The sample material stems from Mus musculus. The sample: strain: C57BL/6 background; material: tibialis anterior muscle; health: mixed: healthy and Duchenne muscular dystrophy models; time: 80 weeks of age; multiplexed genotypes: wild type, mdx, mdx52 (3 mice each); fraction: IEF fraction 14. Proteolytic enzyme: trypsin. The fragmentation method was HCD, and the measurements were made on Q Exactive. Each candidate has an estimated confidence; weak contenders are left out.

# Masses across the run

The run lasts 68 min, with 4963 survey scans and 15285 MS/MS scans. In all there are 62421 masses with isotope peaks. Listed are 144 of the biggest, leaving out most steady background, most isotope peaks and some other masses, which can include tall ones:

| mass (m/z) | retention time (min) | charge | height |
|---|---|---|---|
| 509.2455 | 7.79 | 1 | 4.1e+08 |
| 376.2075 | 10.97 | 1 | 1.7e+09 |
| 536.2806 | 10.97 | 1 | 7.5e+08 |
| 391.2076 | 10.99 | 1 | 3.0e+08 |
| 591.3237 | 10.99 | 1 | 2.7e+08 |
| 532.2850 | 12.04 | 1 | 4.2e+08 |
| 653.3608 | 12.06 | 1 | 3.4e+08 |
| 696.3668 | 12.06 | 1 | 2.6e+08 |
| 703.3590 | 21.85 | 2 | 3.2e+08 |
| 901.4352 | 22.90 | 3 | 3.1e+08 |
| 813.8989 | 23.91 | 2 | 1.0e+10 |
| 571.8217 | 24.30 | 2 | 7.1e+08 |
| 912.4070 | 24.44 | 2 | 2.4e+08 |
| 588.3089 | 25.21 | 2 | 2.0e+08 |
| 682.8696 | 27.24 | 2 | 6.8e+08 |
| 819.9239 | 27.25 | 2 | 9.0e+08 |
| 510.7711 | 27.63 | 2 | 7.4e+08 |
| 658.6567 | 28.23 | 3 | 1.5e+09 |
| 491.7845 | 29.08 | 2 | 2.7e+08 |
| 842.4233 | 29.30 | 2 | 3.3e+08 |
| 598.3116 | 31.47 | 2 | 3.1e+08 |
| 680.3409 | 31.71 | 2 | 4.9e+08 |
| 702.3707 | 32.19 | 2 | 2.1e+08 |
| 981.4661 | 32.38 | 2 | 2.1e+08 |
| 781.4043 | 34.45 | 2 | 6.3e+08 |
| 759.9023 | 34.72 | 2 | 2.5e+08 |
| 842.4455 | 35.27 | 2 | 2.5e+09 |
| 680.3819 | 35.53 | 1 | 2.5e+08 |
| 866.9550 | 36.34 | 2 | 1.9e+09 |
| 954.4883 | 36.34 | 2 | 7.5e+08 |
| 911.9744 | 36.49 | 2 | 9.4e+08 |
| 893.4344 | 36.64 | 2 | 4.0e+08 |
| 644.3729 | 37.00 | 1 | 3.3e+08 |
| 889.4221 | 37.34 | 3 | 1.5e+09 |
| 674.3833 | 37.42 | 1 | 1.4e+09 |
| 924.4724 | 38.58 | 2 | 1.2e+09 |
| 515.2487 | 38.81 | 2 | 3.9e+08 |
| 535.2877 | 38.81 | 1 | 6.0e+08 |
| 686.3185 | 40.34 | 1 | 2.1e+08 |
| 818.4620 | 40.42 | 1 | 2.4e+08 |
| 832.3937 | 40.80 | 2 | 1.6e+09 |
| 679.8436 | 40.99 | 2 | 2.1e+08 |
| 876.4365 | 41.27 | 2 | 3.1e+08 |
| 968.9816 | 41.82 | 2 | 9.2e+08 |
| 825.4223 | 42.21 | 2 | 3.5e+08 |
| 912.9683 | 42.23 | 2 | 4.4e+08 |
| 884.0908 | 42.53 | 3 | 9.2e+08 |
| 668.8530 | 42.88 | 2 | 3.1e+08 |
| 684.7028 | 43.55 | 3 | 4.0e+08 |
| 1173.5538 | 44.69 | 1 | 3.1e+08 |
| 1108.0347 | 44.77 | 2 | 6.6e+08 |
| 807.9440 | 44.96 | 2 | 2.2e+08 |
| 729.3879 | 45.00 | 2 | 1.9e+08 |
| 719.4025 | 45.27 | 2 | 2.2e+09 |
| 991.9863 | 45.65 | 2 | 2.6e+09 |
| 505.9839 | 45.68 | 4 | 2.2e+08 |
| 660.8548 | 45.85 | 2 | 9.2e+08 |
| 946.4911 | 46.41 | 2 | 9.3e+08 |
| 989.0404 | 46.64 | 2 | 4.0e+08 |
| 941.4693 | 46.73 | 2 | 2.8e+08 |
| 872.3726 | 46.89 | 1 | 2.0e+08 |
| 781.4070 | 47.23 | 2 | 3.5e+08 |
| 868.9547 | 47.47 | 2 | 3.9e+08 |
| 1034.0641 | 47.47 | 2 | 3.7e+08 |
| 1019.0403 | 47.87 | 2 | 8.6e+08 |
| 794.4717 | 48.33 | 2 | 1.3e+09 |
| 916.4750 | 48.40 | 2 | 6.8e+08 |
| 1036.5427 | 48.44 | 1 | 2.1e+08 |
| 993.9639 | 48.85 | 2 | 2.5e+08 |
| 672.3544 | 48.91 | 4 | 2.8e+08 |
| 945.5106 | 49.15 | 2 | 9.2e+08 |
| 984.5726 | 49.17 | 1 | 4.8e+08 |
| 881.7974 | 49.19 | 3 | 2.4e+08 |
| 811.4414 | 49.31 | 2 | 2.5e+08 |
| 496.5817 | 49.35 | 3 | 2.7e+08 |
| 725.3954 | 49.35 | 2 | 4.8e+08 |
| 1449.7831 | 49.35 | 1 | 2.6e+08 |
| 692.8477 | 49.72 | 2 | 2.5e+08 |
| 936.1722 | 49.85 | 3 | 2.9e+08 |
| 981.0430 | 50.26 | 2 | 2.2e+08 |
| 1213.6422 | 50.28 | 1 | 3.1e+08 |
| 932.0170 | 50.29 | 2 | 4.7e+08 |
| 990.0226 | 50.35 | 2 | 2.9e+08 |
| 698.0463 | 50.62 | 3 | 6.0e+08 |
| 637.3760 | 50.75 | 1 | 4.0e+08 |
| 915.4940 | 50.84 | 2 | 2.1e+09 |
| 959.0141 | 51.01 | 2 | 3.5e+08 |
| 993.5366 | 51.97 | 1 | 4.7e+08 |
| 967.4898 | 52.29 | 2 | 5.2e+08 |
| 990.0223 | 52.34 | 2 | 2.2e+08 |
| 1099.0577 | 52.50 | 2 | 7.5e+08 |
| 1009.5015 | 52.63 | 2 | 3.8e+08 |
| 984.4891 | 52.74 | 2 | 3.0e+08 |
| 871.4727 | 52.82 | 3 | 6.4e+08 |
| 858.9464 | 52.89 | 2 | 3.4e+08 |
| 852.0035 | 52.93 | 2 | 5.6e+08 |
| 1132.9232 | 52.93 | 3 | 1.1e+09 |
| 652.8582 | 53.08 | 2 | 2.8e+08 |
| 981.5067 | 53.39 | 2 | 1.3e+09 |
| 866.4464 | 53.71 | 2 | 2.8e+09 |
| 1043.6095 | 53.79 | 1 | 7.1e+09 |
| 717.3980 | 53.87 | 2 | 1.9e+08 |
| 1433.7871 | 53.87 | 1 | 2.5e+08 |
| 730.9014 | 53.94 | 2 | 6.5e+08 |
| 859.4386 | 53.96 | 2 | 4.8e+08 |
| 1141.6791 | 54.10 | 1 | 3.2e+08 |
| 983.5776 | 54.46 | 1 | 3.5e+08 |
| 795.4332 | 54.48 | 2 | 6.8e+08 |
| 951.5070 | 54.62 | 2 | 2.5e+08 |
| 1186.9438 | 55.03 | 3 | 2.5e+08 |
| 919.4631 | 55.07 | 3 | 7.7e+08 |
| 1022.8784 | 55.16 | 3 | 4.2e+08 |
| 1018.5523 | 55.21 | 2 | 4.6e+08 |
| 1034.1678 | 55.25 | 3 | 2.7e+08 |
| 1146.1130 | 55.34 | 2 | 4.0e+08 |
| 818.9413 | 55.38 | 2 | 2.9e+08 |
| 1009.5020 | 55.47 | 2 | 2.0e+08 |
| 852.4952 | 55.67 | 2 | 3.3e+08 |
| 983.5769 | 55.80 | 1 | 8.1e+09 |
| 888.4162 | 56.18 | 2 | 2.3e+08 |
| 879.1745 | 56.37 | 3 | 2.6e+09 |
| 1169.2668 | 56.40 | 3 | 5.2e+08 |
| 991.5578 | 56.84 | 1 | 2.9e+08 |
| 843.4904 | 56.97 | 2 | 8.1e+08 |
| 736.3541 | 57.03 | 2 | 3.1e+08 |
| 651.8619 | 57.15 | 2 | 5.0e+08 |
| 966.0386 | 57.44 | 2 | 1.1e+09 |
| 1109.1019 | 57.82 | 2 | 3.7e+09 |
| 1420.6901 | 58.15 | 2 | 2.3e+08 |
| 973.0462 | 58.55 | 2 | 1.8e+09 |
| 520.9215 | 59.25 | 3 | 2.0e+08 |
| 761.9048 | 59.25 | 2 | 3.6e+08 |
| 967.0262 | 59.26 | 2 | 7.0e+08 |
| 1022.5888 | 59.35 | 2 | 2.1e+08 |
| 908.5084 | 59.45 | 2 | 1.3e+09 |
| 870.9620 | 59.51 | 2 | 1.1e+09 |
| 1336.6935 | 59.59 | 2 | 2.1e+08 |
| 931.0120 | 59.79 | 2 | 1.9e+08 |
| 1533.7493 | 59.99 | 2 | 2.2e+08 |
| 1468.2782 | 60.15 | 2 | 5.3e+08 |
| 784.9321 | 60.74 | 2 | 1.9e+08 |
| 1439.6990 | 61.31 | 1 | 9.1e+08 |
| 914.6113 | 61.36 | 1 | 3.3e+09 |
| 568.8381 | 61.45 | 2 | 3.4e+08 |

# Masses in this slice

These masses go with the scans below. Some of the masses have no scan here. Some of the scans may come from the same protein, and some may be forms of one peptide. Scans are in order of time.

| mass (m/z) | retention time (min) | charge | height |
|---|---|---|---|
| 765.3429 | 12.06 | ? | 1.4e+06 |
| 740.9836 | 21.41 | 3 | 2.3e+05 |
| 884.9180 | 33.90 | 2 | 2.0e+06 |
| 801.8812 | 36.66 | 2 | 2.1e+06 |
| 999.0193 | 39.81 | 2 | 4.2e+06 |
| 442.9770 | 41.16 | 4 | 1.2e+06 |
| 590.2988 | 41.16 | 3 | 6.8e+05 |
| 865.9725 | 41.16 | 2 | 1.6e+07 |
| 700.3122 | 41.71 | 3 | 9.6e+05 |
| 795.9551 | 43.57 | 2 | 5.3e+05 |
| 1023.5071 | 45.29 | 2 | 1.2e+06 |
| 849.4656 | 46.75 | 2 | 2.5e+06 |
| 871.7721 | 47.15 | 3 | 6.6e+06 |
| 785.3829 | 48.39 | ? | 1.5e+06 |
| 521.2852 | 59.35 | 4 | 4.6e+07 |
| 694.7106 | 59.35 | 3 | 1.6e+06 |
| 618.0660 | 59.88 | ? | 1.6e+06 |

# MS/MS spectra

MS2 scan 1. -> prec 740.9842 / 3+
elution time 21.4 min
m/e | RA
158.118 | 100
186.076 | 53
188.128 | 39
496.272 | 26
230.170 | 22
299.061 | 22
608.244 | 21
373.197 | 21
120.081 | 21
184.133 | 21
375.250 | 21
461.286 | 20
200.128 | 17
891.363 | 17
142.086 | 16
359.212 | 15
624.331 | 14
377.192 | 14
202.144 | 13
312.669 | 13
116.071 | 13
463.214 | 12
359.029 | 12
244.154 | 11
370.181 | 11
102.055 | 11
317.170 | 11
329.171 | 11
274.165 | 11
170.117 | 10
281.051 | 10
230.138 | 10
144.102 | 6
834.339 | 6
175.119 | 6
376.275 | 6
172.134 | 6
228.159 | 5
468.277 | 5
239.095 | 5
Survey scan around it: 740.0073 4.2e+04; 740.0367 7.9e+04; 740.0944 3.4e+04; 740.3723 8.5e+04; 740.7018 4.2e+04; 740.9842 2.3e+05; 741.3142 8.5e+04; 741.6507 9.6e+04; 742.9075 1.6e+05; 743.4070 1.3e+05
Peaks accounted for:
ion	m/z
y1	175.12
y5	608.24
y7	834.34
y8	891.36
b1	359.21
b2	496.27
b3	624.33
b3++	312.67
b4++	370.18
b6++	463.21
a2	468.28
immonium E	102.06
immonium F	120.08
cleaved tag	230.17
Plausible peptides:
- [+229.1629]-EHQDGEEFEGPEGSC[+57.0215]ER | 0.99

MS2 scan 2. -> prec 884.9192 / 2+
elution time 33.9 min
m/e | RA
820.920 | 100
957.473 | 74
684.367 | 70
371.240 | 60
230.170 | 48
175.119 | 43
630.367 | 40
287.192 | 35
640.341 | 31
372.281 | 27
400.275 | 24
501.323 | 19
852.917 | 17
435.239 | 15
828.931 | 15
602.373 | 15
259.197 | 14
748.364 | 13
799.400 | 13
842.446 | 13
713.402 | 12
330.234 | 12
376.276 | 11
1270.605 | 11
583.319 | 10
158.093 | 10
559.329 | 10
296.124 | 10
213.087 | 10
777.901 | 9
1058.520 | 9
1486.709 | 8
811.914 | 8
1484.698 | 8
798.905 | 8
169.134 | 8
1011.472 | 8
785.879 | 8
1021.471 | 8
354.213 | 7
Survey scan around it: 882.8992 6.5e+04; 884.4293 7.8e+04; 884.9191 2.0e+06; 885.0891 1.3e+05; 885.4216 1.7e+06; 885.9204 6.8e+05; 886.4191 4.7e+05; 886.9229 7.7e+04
Peaks accounted for:
ion	m/z
y1	175.12
y3	435.24
y6	748.36
b1	287.19
b2	400.28
b3	501.32
b4	630.37
b7	1021.47
y1-NH3	158.09
y3-CH4SO	371.24
y5-CH4SO	583.32
y6-CH4SO	684.37
y7-CH4SO	799.40
b5-CH4SO	713.40
b6-CH4SO	842.45
b7-CH4SO	957.47
b8-CH4SO	1058.52
b10-CH4SO	1270.61
a1	259.20
a2	372.28
a4	602.37
p-CH4SO++	852.92
cleaved tag	230.17
Plausible peptides:
- [+229.1629]-GLTEM[+15.9949]EDTPDM[+15.9949]LR | 0.99

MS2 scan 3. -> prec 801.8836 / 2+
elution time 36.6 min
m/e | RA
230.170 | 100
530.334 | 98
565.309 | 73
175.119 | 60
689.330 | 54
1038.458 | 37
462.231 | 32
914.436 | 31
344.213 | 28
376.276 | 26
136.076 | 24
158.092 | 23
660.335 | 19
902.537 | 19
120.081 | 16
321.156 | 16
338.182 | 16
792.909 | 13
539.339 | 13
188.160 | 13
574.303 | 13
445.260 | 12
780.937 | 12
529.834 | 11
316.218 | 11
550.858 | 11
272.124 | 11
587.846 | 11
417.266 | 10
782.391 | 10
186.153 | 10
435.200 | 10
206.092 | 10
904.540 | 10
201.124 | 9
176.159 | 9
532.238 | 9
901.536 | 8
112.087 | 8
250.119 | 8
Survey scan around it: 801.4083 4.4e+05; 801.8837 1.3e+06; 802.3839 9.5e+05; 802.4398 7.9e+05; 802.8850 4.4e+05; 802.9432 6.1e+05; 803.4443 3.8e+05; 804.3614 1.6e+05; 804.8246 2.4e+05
Peaks accounted for:
ion	m/z
y1	175.12
y2	338.18
y4	565.31
y7	914.44
b1	344.21
b2	445.26
b3	574.30
b4	689.33
b7	1038.46
y1-NH3	158.09
y2-NH3	321.16
y3-NH3	435.20
a1	316.22
a2	417.27
immonium R-NH3	112.09
immonium F	120.08
immonium Y	136.08
cleaved tag	230.17
Plausible peptides:
- [+229.1629]-NTQ[+0.9840]DFSDINYR | 0.99

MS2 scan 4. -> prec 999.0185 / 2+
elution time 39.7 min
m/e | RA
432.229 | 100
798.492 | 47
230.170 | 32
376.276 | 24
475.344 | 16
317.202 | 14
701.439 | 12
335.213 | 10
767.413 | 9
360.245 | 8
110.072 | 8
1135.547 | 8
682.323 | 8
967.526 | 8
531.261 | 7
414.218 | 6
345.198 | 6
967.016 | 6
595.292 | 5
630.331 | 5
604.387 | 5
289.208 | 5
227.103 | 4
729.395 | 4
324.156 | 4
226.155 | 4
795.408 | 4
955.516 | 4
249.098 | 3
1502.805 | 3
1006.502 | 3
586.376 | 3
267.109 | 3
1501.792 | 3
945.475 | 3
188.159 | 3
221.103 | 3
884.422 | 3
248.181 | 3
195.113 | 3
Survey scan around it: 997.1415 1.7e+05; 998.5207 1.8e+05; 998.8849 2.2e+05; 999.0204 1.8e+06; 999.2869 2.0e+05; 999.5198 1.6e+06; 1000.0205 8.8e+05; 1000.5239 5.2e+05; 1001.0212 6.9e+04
Peaks accounted for:
ion	m/z
y1	376.28
y2	475.34
y3	604.39
y4	701.44
y5	798.49
b1	317.20
b2	432.23
b3	595.29
b4	682.32
b5	795.41
y3-H2O	586.38
b2-H2O	414.22
b7-CH4SO	1006.50
b8-CH4SO	1135.55
a1	289.21
a5	767.41
p-CH4SO++	967.02
internal-PP	195.11
internal-EP	227.10
internal-EPP	324.16
cleaved tag	230.17
p-CH4SO++ isotope	967.53
Plausible peptides:
- [+229.1629]-SN[+0.9840]YSIM[+15.9949]QEPPEVK[+229.1629] | 0.99

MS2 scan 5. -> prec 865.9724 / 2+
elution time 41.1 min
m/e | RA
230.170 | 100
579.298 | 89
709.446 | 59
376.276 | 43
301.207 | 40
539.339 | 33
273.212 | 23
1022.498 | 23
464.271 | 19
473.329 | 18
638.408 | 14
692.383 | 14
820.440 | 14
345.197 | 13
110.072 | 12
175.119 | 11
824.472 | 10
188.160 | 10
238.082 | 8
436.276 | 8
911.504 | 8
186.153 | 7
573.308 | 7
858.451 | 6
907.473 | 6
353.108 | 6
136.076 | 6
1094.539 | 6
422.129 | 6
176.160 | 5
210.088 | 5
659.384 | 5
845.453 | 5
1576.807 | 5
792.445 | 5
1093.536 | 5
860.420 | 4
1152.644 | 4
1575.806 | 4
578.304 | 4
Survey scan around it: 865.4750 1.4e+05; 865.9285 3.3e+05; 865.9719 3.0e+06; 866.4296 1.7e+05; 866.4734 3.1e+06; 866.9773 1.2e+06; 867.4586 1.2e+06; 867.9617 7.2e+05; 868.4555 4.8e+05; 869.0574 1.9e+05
Peaks accounted for:
ion	m/z
y1	376.28
y2	539.34
y3	638.41
y4	709.45
y5	824.47
y6	911.50
y8	1152.64
b1	301.21
b2	464.27
b3	579.30
b4	692.38
b5	820.44
b6	907.47
b7	1022.50
b8	1093.54
a1	273.21
a2	436.28
a5	792.45
immonium Y	136.08
cleaved tag	230.17
b8 isotope	1094.54
Plausible peptides:
- [+229.1629]-AYDLQSDAVYK[+229.1629] | 0.99

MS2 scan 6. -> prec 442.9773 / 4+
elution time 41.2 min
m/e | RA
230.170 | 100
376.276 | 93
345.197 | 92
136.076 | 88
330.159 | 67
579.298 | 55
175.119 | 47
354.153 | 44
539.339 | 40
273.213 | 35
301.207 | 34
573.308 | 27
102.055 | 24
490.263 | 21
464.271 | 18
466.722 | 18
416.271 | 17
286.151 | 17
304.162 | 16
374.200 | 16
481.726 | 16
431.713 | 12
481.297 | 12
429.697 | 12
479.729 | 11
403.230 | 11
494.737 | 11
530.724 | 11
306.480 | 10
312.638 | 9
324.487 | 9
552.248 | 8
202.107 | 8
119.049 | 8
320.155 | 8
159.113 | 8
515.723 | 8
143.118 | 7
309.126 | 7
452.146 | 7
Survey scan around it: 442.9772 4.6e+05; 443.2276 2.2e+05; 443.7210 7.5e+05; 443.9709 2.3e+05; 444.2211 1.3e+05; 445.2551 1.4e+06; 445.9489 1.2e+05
Relative to scan 5, this peptide measures about 37.95 Da heavier. The peaks in common include scan 5's b1, b2, b3, y1 and y2.
Peaks accounted for:
ion	m/z
y1	376.28
y2	539.34
y5++	431.71
b1	301.21
b2	464.27
b3	579.30
a1	273.21
immonium Y	136.08
cleaved tag	230.17
Plausible peptides:
- [+229.1629]-AYDLQSDAVYK[+229.1629] and a calcium ion in place of two protons (+37.947 Da), position not fixed by the fragments | 0.90

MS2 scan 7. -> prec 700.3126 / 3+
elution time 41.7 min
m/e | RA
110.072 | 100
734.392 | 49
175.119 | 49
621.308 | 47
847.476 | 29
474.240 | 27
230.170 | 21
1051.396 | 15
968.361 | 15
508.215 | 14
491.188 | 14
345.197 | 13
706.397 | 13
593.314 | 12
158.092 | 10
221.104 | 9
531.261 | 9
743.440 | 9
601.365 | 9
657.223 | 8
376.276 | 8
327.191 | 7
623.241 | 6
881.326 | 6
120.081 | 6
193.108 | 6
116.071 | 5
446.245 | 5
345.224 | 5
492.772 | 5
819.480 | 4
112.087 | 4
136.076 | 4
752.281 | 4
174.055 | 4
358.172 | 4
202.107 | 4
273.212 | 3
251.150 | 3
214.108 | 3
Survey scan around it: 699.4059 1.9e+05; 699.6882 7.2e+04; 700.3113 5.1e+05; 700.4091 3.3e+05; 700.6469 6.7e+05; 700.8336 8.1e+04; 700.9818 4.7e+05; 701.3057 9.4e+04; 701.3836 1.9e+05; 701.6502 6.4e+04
Peaks accounted for:
ion	m/z
y1	175.12
y3	508.22
y4	623.24
y5	752.28
y6	881.33
y7	968.36
b1	345.20
b2	474.24
b3	621.31
b4	734.39
b5	847.48
b6++	492.77
y1-NH3	158.09
y3-NH3	491.19
y8-CH4SO	1051.40
a2	446.25
a3	593.31
a4	706.40
a5	819.48
internal-LH	251.15
immonium H	110.07
immonium R-NH3	112.09
immonium F	120.08
cleaved tag	230.17
Plausible peptides:
- [+229.1629]-DEFLLHM[+15.9949]SEEDW[+31.9898]DR | 0.85

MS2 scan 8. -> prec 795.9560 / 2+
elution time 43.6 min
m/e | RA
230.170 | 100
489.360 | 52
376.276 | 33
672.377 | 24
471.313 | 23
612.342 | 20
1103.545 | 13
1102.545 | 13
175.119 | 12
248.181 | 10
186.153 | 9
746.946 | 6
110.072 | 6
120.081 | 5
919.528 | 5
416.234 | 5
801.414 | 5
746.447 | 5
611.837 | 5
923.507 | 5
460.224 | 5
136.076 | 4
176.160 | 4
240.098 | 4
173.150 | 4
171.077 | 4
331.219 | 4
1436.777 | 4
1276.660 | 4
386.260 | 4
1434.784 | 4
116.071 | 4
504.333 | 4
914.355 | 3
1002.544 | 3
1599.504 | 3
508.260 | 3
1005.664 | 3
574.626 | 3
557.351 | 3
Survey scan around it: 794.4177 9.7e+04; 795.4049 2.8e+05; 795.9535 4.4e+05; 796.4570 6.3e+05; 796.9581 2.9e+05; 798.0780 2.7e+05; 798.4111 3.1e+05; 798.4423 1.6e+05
Peaks accounted for:
ion	m/z
y1	376.28
y2	489.36
y6	919.53
b2	557.35
b3	672.38
b4	801.41
b7	1102.55
cleaved tag	230.17
b7 isotope	1103.55
Plausible peptides:
- [+229.1629]-VK[+100.0160]DEVSDLK[+229.1629] | 0.90

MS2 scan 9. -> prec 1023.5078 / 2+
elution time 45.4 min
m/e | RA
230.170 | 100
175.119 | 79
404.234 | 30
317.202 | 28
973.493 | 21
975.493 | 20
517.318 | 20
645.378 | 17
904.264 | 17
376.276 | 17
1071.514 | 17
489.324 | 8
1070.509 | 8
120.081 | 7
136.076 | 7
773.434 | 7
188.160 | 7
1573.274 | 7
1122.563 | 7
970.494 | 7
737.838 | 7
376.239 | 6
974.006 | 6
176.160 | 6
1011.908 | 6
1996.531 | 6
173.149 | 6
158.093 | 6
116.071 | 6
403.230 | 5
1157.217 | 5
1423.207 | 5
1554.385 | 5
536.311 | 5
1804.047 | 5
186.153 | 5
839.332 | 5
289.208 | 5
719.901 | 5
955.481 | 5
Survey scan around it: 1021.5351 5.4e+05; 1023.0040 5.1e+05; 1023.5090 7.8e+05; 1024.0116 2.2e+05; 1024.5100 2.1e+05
Peaks accounted for:
ion	m/z
y1	175.12
y3	403.23
y7	1070.51
b1	317.20
b2	404.23
b3	517.32
b4	645.38
b5	773.43
b7	975.49
b8	1122.56
y1-NH3	158.09
a1	289.21
a2	376.24
a3	489.32
immonium F	120.08
immonium Y	136.08
cleaved tag	230.17
y7 isotope	1071.51
Plausible peptides:
- [+229.1629]-SSLQQSDFEYK[+100.0160]LDR picked at isotope +1 | 0.90

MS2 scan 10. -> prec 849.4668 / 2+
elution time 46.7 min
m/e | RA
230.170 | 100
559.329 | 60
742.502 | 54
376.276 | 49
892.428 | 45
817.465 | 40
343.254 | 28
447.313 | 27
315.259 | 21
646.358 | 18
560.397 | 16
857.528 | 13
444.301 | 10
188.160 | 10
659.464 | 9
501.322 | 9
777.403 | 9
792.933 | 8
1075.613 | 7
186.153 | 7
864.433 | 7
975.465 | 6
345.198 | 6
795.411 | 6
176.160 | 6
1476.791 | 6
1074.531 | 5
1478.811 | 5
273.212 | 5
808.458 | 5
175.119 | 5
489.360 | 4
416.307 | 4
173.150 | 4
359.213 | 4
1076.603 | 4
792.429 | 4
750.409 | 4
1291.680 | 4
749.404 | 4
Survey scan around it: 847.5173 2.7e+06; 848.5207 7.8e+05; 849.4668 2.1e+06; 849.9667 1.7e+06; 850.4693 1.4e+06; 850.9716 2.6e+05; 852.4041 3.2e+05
Peaks accounted for:
ion	m/z
y1	376.28
y2	447.31
y3	560.40
y4	659.46
b1	343.25
b2	444.30
b3	559.33
b4	646.36
b5	777.40
b6	892.43
y5-CH4SO	742.50
y6-CH4SO	857.53
y10-CH4SO	1291.68
b7-CH4SO	975.47
b8-CH4SO	1074.53
a1	315.26
a2	416.31
a5	749.40
a6	864.43
p-CH4SO++	817.47
cleaved tag	230.17
Plausible peptides:
- [+229.1629]-LTDSMDM[+15.9949]VLAK[+229.1629] | 0.99

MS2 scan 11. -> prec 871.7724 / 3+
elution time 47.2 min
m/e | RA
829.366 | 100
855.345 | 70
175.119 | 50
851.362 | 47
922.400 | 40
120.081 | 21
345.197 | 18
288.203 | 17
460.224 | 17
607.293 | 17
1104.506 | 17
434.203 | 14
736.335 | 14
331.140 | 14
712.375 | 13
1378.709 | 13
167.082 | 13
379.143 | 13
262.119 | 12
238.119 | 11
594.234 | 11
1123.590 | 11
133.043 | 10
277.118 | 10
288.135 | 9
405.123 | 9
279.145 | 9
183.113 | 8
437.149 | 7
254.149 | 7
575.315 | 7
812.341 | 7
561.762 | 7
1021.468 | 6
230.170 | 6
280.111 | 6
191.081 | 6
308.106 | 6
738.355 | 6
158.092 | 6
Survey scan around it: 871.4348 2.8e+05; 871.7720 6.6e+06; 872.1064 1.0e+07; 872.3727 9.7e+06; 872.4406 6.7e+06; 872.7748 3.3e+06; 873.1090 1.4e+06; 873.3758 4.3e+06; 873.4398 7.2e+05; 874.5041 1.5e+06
Peaks accounted for:
ion	m/z
y1	175.12
y2	288.20
y5	575.32
y6	712.38
y10	1123.59
y13	1378.71
b1	345.20
b2	460.22
b3	607.29
b4	736.34
b5	851.36
b6	922.40
b7	1021.47
y1-NH3	158.09
b8-H2O	1104.51
internal-FE	277.12
immonium F	120.08
cleaved tag	230.17
Plausible peptides:
- [+229.1629]-N[+0.9840]DFEDAVTIPSAPTNVHASEIR | 0.99

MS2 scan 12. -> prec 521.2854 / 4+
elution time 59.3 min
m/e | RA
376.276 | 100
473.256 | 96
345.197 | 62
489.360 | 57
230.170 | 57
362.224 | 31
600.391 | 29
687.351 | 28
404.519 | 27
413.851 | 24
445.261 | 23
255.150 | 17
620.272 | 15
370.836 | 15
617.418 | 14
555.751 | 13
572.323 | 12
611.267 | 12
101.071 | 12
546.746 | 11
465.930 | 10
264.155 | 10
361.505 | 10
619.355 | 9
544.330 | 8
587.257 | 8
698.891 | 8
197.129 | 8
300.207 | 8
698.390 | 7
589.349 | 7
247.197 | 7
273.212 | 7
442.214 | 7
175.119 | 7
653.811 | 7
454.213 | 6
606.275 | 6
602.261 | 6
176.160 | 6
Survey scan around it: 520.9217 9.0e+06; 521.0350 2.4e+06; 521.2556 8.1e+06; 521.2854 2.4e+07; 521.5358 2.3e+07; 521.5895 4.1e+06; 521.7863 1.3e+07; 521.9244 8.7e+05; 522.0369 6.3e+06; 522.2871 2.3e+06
Peaks accounted for:
ion	m/z
y1	376.28
y2	489.36
y3	617.42
y8++	619.36
y10++	698.39
b1	345.20
b2	473.26
b3	572.32
b4	687.35
y3-NH3	600.39
a2	445.26
a3	544.33
immonium Q	101.07
cleaved tag	230.17
y10++ isotope	698.89
Plausible peptides:
- [+229.1629]-DQVDSAVQELLQLK[+229.1629] plus a calcium ion in place of two protons (+37.947 Da), site not determined | 0.90

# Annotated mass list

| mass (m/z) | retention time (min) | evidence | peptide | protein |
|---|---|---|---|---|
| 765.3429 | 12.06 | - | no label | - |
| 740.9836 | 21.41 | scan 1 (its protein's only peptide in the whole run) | [+229.1629]-EHQDGEEFEGPEGSC[+57.0215]ER | Kcp (rests on one peptide) |
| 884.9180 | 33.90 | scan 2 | [+229.1629]-GLTEM[+15.9949]EDTPDM[+15.9949]LR | Neb |
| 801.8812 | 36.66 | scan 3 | [+229.1629]-NTQ[+0.9840]DFSDINYR | Neb |
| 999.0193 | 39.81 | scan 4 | [+229.1629]-SN[+0.9840]YSIM[+15.9949]QEPPEVK[+229.1629] | Neb |
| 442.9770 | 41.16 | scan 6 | [+229.1629]-AYDLQSDAVYK[+229.1629], carrying a calcium ion in place of two protons (+37.947 Da) at an undetermined site | Neb |
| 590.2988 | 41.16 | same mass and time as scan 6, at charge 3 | [+229.1629]-AYDLQSDAVYK[+229.1629] with a calcium ion in place of two protons (+37.947 Da) (unlocalised) | Neb |
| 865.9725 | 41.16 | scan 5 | [+229.1629]-AYDLQSDAVYK[+229.1629] | Neb |
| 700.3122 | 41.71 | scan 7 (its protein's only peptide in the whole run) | [+229.1629]-DEFLLHM[+15.9949]SEEDW[+31.9898]DR | Hsd17b8 (rests on one peptide) |
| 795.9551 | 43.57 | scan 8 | [+229.1629]-VK[+100.0160]DEVSDLK[+229.1629] | Neb |
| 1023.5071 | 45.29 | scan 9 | [+229.1629]-SSLQQSDFEYK[+100.0160]LDR picked at isotope +1 | Neb |
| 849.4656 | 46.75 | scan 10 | [+229.1629]-LTDSMDM[+15.9949]VLAK[+229.1629] | Neb |
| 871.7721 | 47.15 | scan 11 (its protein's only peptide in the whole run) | [+229.1629]-N[+0.9840]DFEDAVTIPSAPTNVHASEIR | Myom3 (rests on one peptide) |
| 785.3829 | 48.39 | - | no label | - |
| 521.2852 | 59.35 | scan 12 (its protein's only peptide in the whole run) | [+229.1629]-DQVDSAVQELLQLK[+229.1629] with a calcium ion in place of two protons (+37.947 Da) (unlocalised) | Eprs1 (rests on one peptide) |
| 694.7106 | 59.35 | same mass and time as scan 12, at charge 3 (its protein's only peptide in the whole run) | [+229.1629]-DQVDSAVQELLQLK[+229.1629] and a calcium ion in place of two protons (+37.947 Da), position not fixed by the fragments | Eprs1 (rests on one peptide) |
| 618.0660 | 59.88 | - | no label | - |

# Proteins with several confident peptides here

- Scans 2, 3, 4, 5, 6, 8, 9 and 10: 7 peptides of Nebulin (Neb, A0A571BF58). These scans cover residues 2211-2221, 3856-3866, 6262-6270, 6332-6345, 6459-6471, 6745-6757 and 7316-7326 of its 7523 residues.